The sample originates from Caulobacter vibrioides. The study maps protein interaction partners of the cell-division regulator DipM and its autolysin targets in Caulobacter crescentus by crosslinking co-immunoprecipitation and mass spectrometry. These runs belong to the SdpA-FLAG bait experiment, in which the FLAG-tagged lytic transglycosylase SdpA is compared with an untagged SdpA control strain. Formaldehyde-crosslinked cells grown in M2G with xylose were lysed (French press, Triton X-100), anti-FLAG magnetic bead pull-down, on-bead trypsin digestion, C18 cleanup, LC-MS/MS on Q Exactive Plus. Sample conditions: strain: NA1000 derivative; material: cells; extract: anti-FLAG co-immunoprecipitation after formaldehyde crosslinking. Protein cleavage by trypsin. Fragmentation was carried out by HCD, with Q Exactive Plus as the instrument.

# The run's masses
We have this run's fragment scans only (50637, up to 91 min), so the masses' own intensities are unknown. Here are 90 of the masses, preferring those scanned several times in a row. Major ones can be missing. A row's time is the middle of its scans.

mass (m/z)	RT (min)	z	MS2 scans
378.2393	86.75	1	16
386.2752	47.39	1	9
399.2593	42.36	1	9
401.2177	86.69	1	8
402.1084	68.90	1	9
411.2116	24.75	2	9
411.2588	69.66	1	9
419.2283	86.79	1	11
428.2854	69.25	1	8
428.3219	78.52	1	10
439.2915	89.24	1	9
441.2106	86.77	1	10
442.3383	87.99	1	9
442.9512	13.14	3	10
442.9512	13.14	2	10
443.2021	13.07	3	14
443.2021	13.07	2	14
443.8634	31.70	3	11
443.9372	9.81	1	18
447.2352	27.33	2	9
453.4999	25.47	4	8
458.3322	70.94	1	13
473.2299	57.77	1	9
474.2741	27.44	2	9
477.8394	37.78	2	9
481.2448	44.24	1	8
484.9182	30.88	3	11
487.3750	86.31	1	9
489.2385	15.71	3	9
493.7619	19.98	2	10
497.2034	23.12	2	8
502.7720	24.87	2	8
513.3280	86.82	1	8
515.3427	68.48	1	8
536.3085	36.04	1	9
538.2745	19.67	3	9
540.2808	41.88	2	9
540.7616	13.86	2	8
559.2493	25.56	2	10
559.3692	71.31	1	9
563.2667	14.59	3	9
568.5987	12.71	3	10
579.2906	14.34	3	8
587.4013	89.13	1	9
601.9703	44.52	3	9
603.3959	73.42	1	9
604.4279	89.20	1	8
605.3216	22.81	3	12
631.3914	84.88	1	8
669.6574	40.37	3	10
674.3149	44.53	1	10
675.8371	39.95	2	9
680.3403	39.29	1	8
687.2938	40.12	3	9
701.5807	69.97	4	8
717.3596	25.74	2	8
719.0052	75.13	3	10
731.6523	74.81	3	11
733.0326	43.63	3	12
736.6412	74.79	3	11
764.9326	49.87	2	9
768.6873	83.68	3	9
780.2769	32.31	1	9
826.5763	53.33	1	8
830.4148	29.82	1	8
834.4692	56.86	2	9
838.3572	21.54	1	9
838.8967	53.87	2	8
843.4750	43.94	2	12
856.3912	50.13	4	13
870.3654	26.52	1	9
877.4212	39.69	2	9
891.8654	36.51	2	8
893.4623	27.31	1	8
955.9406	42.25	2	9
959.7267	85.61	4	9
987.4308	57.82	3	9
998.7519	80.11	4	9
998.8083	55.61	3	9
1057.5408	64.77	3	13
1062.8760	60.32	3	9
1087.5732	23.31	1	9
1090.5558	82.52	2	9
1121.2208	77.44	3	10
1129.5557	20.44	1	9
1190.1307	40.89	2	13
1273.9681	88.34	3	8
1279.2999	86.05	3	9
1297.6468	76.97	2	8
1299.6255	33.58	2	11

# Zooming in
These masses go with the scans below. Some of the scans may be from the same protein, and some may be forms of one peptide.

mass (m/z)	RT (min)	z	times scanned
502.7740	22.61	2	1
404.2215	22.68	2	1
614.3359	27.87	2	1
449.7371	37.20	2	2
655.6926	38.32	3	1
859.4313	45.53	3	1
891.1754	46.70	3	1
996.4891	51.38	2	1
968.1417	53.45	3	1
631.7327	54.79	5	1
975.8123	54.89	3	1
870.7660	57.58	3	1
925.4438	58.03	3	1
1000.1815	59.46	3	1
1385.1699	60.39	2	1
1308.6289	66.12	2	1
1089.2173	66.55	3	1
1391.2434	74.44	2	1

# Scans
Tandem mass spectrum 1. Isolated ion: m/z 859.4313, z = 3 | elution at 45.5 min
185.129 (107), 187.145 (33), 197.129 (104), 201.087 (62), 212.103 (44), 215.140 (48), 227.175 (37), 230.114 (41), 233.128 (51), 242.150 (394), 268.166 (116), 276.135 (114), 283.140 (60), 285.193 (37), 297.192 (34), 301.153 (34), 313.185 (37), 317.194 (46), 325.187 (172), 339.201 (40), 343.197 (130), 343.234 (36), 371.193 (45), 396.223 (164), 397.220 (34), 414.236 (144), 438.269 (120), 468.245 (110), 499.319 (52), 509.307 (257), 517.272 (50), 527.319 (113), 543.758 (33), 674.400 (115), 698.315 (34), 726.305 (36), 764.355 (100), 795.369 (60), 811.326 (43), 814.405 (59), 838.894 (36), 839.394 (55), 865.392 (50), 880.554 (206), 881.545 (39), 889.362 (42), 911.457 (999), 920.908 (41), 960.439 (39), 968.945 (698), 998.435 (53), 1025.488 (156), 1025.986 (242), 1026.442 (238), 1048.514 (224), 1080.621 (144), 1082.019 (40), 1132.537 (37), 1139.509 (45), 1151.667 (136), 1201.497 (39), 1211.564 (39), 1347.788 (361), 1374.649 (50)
Best match: AIGATILPYSGSAYYHPPAEAEAAR (high)
Explained peaks: y9 911.46, y18 2+ 968.95, b3 242.15, b6-H2O 509.31, y19 2+ isotope 1025.99, y10 1048.51, b5-H2O 396.22, y19 2+ 1025.49, b5 414.24, int IGAT 343.20, b6 527.32, b2 185.13, int TI-H2O 197.13, int AE 201.09, y15 2+ 795.37, y8 814.41, y16 2+ isotope 839.39, y5 517.27, y12 1374.65, int TI 215.14, y3 317.19, int GAT-H2O 212.10, int GAT 230.11, y20 2+ 1082.02, y18-NH3 2+ 960.44, int IL 227.18, b4 313.19, a4 285.19, y16 2+ 838.89, int TI-CO 187.15

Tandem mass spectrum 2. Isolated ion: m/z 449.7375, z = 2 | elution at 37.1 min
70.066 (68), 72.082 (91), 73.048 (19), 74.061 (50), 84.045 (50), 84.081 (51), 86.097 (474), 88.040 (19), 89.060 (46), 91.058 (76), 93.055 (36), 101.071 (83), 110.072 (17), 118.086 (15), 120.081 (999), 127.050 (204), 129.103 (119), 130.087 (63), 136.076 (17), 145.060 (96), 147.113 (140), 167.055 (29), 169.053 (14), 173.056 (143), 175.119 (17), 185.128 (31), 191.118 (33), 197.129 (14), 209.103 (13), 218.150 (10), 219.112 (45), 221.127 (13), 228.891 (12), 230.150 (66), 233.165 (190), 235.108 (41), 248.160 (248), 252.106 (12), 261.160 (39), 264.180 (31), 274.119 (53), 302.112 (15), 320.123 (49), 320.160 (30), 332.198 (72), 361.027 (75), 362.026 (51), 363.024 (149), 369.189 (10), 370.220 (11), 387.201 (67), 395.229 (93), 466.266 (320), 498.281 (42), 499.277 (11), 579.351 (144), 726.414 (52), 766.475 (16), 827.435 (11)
Best match: GDFIAFTK (high)
Explained peaks: imm(F) 120.08, imm(L/I) 86.10, y4 466.27, y2 248.16, int FI-CO 233.17, y5 579.35, b2 173.06, y1 147.11, y1-H2O 129.10, a2 145.06, y3 395.23, int FIA 332.20, y2-H2O 230.15, y1-NH3 130.09, y6 726.41, imm(K-NH3) 84.08, imm(T) 74.06, b3 320.12, int AF 219.11, int FI 261.16, int AF-CO 191.12, int IA 185.13, int AFT 320.16, imm(D) 88.04, b3-H2O 302.11

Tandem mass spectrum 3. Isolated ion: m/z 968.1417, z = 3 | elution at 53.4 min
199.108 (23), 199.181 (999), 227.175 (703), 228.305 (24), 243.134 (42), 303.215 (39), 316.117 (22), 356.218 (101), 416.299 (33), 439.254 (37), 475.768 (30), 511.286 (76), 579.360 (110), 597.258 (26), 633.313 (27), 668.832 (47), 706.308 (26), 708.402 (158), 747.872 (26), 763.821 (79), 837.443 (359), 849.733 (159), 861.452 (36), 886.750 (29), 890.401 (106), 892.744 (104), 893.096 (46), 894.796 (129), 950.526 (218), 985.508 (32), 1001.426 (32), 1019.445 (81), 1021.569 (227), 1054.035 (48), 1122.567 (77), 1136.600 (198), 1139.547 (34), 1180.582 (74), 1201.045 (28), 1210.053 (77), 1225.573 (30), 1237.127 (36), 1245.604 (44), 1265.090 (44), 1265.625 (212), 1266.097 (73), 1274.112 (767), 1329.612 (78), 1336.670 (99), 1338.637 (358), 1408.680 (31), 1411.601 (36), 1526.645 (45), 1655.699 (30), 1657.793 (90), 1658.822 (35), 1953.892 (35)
Best match: LIEPTAYRGEDYGTAEDAIEEYLRK (high)
Explained peaks: a2 199.18, y22 2+ 1274.11, b2 227.18, y6 837.44, y23 2+ 1338.64, y8 1021.57, y7 950.53, y10 1265.63, y9 1136.60, y22 3+ 849.73, y5 708.40, y4 579.36, b3 356.22, y11 1336.67, y14 1657.79, y23-H2O 2+ 1329.61, y8 2+ 511.29, y11 2+ 668.83, b11 1245.60, y22-H2O 2+ 1265.09, int IE 243.13, y2 303.22, y19 2+ 1139.55, y3 416.30, b12 1408.68, y21 2+ 1225.57, y7 2+ 475.77, y10 2+ 633.31, y13 2+ 747.87, int PT 199.11

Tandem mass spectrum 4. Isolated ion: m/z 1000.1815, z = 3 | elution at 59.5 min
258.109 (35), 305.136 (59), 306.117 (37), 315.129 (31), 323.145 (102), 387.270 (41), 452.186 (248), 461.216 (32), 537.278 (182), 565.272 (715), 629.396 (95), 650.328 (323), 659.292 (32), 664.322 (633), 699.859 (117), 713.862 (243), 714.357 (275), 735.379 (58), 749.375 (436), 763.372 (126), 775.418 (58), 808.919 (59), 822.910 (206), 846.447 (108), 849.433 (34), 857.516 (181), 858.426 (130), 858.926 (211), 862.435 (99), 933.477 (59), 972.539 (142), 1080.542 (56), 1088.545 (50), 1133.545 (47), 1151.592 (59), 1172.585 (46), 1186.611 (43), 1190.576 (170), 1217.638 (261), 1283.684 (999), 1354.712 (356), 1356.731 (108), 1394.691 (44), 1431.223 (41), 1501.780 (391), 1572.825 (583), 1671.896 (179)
Best match: HGQEIPLATEGGHVAFAPVDDVEIEVLR (high)
Explained peaks: y11 1283.68, b5 565.27, b13 2+ 664.32, y14 1572.83, b15 2+ 749.38, y13 1501.78, y12 1354.71, b14 2+ isotope 714.36, y23 2+ 1217.64, b4 452.19, b14 2+ 713.86, b17 2+ isotope 858.93, b16 2+ 822.91, a5 537.28, y7 857.52, y15 1671.90, b12 1190.58, y8 972.54, b17 2+ 858.43, b8 846.45, b3 323.15, y5 629.40, y17 2+ 933.48, b3-H2O 305.14, b7 775.42, b11 1133.55, b12-H2O 1172.59, y27 2+ 1431.22, y3 387.27, b3-NH3 306.12, int QE 258.11, b17-H2O 2+ 849.43, int GQE 315.13

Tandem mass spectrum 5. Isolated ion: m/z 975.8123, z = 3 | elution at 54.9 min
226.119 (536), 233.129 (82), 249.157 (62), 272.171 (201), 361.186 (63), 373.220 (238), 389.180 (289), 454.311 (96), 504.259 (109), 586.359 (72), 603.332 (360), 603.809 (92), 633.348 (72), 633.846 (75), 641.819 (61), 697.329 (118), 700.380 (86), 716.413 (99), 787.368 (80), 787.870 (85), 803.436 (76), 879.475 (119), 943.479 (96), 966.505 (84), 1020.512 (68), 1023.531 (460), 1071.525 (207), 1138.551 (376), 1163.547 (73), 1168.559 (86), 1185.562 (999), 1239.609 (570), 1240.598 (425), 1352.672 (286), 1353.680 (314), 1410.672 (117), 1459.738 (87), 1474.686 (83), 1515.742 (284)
Best match: RLAIMDQDGANPQYLTDGSYIVMTPR (high)
Explained peaks: b11 1185.56, y11 1239.61, int PQ 226.12, y9 1023.53, y10 1138.55, y5 603.33, y12 isotope 1353.68, int PQY 389.18, y12 1352.67, y13 1515.74, y3 373.22, b10 1071.53, y2 272.17, y7 879.48, b13-NH3 2+ 697.33, b13 1410.67, y4 504.26, y6 716.41, b8 943.48, b4 454.31, b11-NH3 1168.56, b6 700.38, b14 2+ isotope 787.87, y8 966.51, b14 2+ 787.37, b12 2+ 641.82

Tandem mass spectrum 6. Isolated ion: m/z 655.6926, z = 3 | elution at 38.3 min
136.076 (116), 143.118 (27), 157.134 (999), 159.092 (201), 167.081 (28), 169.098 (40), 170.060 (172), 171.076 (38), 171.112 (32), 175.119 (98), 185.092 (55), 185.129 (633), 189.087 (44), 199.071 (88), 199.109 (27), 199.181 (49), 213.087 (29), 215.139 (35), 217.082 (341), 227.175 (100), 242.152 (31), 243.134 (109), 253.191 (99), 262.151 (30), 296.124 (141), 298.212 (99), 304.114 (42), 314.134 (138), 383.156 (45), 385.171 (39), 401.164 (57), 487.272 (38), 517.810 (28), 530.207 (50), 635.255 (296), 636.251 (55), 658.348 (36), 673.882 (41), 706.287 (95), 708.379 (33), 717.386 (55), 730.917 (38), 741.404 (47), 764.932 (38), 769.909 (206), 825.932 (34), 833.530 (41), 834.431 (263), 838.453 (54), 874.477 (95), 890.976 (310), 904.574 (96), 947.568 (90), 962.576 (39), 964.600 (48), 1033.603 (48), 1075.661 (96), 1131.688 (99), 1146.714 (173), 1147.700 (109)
Best match: ALLEGPRPIALKAPSESES (fairly high)
Explained peaks: a2 157.13, b2 185.13, y2-H2O 217.08, y17 2+ 890.98, y6 635.26, y16 2+ 834.43, y15 2+ 769.91, int PSE-H2O 296.12, int PSE 314.13, int LE 243.13, int LL 227.18, b3 298.21, b11 1131.69, y7 706.29, b9 947.57, int PSES 401.16, int PS 185.09, int PSESE 530.21, int LL-CO 199.18, y14 2+ 741.40, y3-H2O 304.11, int AP 169.10, int APSE 385.17, int LE-CO 215.14, int PS-H2O 167.08

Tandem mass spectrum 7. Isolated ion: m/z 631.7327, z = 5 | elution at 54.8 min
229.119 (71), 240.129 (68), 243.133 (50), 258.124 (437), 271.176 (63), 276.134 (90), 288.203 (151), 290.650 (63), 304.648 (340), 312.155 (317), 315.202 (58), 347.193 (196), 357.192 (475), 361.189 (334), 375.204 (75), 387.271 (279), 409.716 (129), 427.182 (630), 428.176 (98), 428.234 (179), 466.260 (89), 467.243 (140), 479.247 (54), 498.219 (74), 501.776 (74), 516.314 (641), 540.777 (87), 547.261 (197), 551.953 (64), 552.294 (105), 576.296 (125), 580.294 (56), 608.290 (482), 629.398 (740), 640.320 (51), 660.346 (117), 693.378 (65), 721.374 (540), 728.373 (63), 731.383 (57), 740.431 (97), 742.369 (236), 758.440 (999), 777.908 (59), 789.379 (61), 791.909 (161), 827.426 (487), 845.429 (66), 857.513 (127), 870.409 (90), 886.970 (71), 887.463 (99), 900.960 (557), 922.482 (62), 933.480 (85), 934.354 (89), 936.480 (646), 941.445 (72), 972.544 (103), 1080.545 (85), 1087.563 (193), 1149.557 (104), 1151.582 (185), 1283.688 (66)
Against scan 4, the neutral mass is about 156.10 Da heavier. The peaks in common include that scan's y3, y5, y7, y8 and y11. Moved by the same mass, divided by the ion's charge: scan 4's b3 to 479.25 (b4 here), b4 to 608.29 (b5 here), b5 to 721.37 (b6 here), b13 2+ to 742.37 (b14 2+ here), b14 2+ to 791.91 (b15 2+ here).
Best match: RHGQEIPLATEGGHVAFAPVDDVEIEVLR (high)
Explained peaks: y6 758.44, y5 629.40, b18 2+ 936.48, y4 516.31, int PVDD 427.18, b17 2+ 900.96, b6 721.37, b16 2+ 827.43, b5 608.29, b5 2+ 304.65, b6 2+ 361.19, int PVD 312.16, y3 387.27, b14 2+ 742.37, y9 1087.56, b15 2+ 791.91, y2 288.20, b7 2+ 409.72, y7 857.51, b22 2+ 1149.56, y8 972.54, y6-H2O 740.43, b8 2+ 466.26, b9 2+ 501.78, int VE 229.12, b4 2+ 240.13, y11 1283.69, a6 693.38, b16 3+ 551.95, y2-NH3 271.18, b21 3+ 728.37, y14-H2O 2+ 777.91, y5 2+ 315.20, a5 580.29, b4 479.25, int EI 243.13

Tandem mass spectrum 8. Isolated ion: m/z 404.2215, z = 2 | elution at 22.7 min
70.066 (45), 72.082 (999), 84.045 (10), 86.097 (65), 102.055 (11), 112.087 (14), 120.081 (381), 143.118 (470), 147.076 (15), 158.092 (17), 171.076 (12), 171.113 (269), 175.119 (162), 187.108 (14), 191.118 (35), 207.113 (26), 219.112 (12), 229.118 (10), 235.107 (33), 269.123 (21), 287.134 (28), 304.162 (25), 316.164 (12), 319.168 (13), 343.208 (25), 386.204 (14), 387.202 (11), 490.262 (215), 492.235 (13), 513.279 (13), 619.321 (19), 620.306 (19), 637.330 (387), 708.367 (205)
Best match: VAFSVER (high)
Explained peaks: imm(V) 72.08, a2 143.12, y5 637.33, imm(F) 120.08, b2 171.11, y4 490.26, y6 708.37, y1 175.12, int AF-CO 191.12, int FS 235.11, y2-NH3 287.13, int FS-CO 207.11, y2 304.16, y5-NH3 620.31, y5-H2O 619.32, y1-NH3 158.09, y3-NH3 386.20, int SV 187.11, imm(R-NH3) 112.09, y5 2+ 319.17, int AF 219.11, b4-H2O 387.20, imm(E) 102.06, int VE 229.12, imm(E-H2O) 84.05

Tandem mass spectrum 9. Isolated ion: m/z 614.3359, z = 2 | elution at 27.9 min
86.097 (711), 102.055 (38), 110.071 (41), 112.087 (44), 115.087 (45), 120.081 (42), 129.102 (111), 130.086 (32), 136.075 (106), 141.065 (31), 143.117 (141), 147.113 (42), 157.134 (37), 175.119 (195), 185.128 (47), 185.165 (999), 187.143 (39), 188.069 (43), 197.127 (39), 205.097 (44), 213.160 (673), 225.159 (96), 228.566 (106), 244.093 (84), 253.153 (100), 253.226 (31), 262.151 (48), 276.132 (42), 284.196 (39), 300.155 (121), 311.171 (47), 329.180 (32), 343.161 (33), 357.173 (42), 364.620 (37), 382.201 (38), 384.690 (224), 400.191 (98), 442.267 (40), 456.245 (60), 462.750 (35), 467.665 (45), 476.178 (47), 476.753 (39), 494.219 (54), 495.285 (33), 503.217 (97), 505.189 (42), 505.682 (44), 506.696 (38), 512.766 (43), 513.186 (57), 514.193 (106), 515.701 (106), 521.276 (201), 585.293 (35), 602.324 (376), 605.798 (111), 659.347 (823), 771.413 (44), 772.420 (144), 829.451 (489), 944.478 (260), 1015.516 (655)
Best match: VLADGLGPSGVSR (high)
Explained peaks: a2 185.17, y7 659.35, imm(L/I) 86.10, b2 213.16, y11 1015.52, y9 829.45, y6 602.32, y10 944.48, y1 175.12, int LAD 300.16, int ADG 244.09, b5 456.25, y2 262.15, int LA 185.13, imm(R-NH3) 112.09, b3 284.20, int LA-CO 157.13, y6-NH3 585.29, int DGLG 343.16

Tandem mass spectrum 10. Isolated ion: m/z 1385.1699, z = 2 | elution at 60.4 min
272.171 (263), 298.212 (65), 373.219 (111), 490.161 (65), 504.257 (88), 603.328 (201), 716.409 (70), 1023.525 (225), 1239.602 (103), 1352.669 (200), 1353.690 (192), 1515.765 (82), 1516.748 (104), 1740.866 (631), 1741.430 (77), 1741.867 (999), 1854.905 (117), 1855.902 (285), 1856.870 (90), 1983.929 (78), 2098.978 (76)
Against scan 5, the neutral mass is about 156.09 Da lighter. Shared peaks include that scan's y3, y4, y5, y6, y9, y11, y12 and y13.
Best match: LAIMDQDGANPQYLTDGSYIVMTPR (high)
Explained peaks: y15 isotope 1741.87, y15 1740.87, y2 272.17, y9 1023.53, y5 603.33, y12 1352.67, y16 1854.91, y3 373.22, y11 1239.60, y4 504.26, y13 1515.77, y6 716.41, b3 298.21, int MDQD 490.16

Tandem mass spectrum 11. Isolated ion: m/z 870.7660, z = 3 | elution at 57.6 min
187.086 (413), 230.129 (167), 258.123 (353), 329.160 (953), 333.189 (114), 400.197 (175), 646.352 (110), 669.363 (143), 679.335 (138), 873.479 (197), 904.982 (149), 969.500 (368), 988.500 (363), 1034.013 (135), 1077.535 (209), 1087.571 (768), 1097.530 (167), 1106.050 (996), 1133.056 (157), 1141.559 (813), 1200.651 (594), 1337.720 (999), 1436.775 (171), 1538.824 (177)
Best match: AAWAGSEEAEATVHLVDVQAELASR (high)
Explained peaks: y12 1337.72, y21 2+ 1106.05, b3 329.16, y22 2+ 1141.56, y10 1087.57, y11 1200.65, y18 2+ 969.50, y9 988.50, int AW 258.12, y20 2+ 1077.54, y8 873.48, b4 400.20, y13 1436.78, y21-NH3 2+ 1097.53, int AW-CO 230.13, y22-NH3 2+ 1133.06, y17 2+ 904.98, y12 2+ 669.36, y19 2+ 1034.01, y3 333.19, y6 646.35

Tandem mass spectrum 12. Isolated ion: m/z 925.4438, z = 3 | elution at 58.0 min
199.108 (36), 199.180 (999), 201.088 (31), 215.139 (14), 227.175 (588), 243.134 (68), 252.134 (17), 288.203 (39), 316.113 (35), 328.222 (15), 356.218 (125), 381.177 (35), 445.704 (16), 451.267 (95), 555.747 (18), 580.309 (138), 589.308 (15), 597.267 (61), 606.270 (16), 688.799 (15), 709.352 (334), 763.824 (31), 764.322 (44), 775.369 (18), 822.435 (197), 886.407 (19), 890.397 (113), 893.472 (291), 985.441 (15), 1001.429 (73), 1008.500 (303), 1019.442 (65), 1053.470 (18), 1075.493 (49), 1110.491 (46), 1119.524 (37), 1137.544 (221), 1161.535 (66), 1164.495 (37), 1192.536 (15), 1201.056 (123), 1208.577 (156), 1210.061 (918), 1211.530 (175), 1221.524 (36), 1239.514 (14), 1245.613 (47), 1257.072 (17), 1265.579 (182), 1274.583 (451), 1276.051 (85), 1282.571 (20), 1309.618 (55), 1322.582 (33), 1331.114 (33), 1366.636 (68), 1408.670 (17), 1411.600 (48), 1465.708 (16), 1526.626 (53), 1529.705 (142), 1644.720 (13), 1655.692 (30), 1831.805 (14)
Compared with scan 3, this peptide measures about 128.09 Da lighter. Recurring here: scan 3's b2, b3, b11 and b12. Shifted by that mass: scan 3's y3 to 288.20 (y2 here), y4 to 451.27 (y3 here), y5 to 580.31 (y4 here), y6 to 709.35 (y5 here), y7 to 822.44 (y6 here).
Best match: LIEPTAYRGEDYGTAEDAIEEYLR (high)
Explained peaks: a2 199.18, y21 2+ 1210.06, b2 227.18, y22 2+ 1274.58, y5 709.35, y8 1008.50, y7 893.47, y9 1137.54, y6 822.44, y22-H2O 2+ 1265.58, y10 1208.58, y13 1529.71, y4 580.31, b3 356.22, y21-H2O 2+ 1201.06, y3 451.27, y12 1366.64, int IE 243.13, y20 2+ 1161.54, y11 1309.62, y18 2+ 1075.49, b11 1245.61, y2 288.20, y9-H2O 1119.52, int PT 199.11, int AED 316.11, y23 2+ 1331.11, int AE 201.09, b14-NH3 2+ 775.37, b12 1408.67, b13 1465.71, a3 328.22, y17-NH3 2+ 985.44, int PTAYR 589.31, int IE-CO 215.14, y14 1644.72

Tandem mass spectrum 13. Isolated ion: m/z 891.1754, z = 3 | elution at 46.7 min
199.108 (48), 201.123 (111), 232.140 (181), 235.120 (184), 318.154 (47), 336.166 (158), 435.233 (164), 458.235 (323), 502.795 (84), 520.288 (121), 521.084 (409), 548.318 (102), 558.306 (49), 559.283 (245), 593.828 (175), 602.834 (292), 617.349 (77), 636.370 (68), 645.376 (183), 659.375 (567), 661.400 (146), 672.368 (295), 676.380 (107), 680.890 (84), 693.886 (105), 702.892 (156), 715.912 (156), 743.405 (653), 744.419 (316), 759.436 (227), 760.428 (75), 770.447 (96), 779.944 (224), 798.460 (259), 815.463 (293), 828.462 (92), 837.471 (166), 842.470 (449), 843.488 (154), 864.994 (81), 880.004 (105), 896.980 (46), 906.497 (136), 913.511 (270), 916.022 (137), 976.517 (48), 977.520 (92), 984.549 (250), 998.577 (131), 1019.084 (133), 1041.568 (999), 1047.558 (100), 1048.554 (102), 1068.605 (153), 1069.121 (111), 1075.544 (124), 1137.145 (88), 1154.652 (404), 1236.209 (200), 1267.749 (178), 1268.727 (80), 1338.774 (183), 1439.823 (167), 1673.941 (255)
Best match: SIPTHVILHPHTALIGAAVALTPEGR (high)
Explained peaks: y11 1041.57, y7 743.41, y8 842.47, y12 1154.65, y4 458.24, y6 672.37, y9 913.51, y17 1673.94, y10 984.55, y5 559.28, b14 2+ 759.44, y16-H2O 2+ 779.94, int HP 235.12, y14 1338.77, y2 232.14, y15 1439.82, y17 2+ 837.47, int PTHV 435.23, int PTH 336.17, b13 2+ 702.89, int PTHVIL 661.40, y20 2+ 1019.08, b9 998.58, int PHTAL 520.29, b2 201.12, b17 2+ 880.00, b13-H2O 2+ 693.89, b10 2+ 548.32, y17-H2O 2+ 828.46, y22 2+ 1137.15, int PT 199.11, int PTH-H2O 318.15

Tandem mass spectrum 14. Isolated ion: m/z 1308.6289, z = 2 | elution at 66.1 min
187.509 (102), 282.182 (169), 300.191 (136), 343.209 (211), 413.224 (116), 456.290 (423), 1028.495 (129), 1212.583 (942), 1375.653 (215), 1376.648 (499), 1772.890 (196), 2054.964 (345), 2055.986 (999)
Best match: LVSMMPEGPWLYPEDQTADLPAR (fairly high)
Explained peaks: y11 1212.58, y4 456.29, y18 2054.96, y12 1375.65, y3 343.21, b3-H2O 282.18, b3 300.19, b4-H2O 413.22

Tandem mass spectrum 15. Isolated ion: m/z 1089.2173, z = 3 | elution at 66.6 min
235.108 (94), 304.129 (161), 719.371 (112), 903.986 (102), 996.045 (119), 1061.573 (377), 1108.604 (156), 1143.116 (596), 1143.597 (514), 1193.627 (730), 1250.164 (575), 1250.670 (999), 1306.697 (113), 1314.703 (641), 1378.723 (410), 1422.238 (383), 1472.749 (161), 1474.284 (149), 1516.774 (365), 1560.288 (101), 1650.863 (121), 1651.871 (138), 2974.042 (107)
Best match: FSSTSQELTYMALRPTGSSIYLLNLETSR (high)
Explained peaks: y22 2+ isotope 1250.67, y21 2+ 1193.63, y23 2+ 1314.70, y20 2+ 1143.12, y22 2+ 1250.16, y24 2+ 1378.72, y25 2+ 1422.24, y19 2+ 1061.57, y26 2+ 1472.75, b3-H2O 304.13, y9 1108.60, y15 isotope 1651.87, y15 1650.86, y18 2+ 996.05, y6 719.37, y16 2+ 903.99, b2 235.11

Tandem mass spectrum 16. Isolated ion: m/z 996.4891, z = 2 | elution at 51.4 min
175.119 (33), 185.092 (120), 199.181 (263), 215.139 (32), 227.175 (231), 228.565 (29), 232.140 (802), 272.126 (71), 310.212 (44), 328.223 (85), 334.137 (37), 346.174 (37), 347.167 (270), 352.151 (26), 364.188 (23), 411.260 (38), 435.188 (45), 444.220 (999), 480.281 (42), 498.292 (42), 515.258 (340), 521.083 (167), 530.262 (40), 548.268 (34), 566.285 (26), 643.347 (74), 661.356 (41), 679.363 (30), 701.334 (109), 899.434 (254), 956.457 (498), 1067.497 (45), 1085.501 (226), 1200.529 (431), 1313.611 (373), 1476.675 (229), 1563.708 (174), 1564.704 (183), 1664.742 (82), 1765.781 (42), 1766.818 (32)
Best match: LLTTSYLDEGPTWAPN[Deamidated]GR (high)
Explained peaks: y4 444.22, y2 232.14, y9 956.46, y11 1200.53, y12 1313.61, y5 515.26, y3 347.17, a2 199.18, y8 899.43, b2 227.18, y13 1476.68, y10 1085.50, y14 isotope 1564.70, y14 1563.71, y6 701.33, b3 328.22, y15 1664.74, y10-H2O 1067.50, b3-H2O 310.21, b5-H2O 498.29, b6-H2O 661.36, b4-H2O 411.26, int SYL-H2O 346.17, int TSY-H2O 334.14, y1 175.12, int LT 215.14, b6 679.36, int TSY 352.15, int SYL 364.19

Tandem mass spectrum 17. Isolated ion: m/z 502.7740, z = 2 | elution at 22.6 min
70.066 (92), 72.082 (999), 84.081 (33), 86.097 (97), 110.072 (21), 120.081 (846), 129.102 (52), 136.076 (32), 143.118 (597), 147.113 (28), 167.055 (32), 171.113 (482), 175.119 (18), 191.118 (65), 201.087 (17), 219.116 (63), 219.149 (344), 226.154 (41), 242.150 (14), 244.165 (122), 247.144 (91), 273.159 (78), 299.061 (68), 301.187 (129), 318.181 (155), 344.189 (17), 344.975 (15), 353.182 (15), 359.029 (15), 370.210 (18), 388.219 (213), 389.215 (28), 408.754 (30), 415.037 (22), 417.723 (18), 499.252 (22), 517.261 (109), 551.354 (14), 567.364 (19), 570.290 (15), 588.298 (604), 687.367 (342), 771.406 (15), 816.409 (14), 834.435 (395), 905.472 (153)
Best match: VAFVAESGPK (high)
Explained peaks: imm(V) 72.08, imm(F) 120.08, y6 588.30, a2 143.12, b2 171.11, y8 834.44, int FV-CO 219.15, y7 687.37, y4 388.22, b3 318.18, y9 905.47, y3 301.19, y2 244.17, y5 517.26, imm(P) 70.07, int FV 247.14, y1-H2O 129.10, y2-H2O 226.15, imm(K-NH3) 84.08, y1 147.11, int AFVA 389.22, y5-H2O 499.25, y8 2+ 417.72, y4-H2O 370.21, int AE 201.09, y7 2+ 344.19, y6-H2O 570.29

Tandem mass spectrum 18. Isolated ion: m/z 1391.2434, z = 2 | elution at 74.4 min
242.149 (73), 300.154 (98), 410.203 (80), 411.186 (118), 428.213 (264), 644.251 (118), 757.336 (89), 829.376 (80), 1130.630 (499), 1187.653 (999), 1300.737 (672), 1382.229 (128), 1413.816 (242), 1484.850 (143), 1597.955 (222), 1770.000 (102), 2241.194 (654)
Best match: QIGELPTSGEGDLAILGPGTGFGVAGLVR (fairly high)
Explained peaks: y13 1187.65, y14 1300.74, y24 2241.19, y12 1130.63, b4 428.21, y15 1413.82, y17 1597.96, y16 1484.85, p-H2O 2+ 1382.23, b4-NH3 411.19, y19 1770.00, int IGE 300.15, b4-H2O 410.20, b2 242.15

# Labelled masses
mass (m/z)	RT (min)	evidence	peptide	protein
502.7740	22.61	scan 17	VAFVAESGPK	tolB
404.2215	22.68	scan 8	VAFSVER	tolB
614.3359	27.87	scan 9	VLADGLGPSGVSR	SGNH hydrolase family protein (A0A0H3C9W5)
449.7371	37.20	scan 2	GDFIAFTK	tolB
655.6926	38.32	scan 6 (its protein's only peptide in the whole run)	ALLEGPRPIALKAPSESES	Ribonuclease BN (A0A0H3CAM7) (rests on one peptide)
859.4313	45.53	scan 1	AIGATILPYSGSAYYHPPAEAEAAR	SGNH hydrolase family protein (A0A0H3C9W5)
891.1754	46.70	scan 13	SIPTHVILHPHTALIGAAVALTPEGR	glk
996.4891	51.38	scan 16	LLTTSYLDEGPTWAPN[Deamidated]GR	tolB
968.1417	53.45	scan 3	LIEPTAYRGEDYGTAEDAIEEYLRK	glk
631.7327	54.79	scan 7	RHGQEIPLATEGGHVAFAPVDDVEIEVLR	glk
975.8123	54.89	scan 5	RLAIMDQDGANPQYLTDGSYIVMTPR	tolB
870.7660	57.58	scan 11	AAWAGSEEAEATVHLVDVQAELASR	era
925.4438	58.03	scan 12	LIEPTAYRGEDYGTAEDAIEEYLR	glk
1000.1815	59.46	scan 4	HGQEIPLATEGGHVAFAPVDDVEIEVLR	glk
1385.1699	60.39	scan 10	LAIMDQDGANPQYLTDGSYIVMTPR	tolB
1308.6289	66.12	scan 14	LVSMMPEGPWLYPEDQTADLPAR	era
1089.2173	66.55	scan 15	FSSTSQELTYMALRPTGSSIYLLNLETSR	tolB
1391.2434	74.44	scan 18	QIGELPTSGEGDLAILGPGTGFGVAGLVR	glk

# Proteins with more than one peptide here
- Scans 1 and 9: 2 peptides of SGNH hydrolase family protein (CCNA_02235, A0A0H3C9W5). These scans cover residues 290-302 and 364-388 of its 451 residues.
- Scans 2, 5, 8, 10, 15, 16 and 17: 7 peptides of Tol-Pal system protein TolB (tolB, Q9A3H4). These scans cover residues 167-176, 182-236, 259-265, 344-351 and 371-388 of its 432 residues.
- Scans 3, 4, 7, 12, 13 and 18: 6 peptides of Glucokinase (glk, B8GXA8). These scans cover residues 34-58, 126-183 and 302-327 of its 331 residues.
- Scans 11 and 14: 2 peptides of GTPase Era (era, B8H630). These scans cover residues 82-106 and 184-206 of its 316 residues.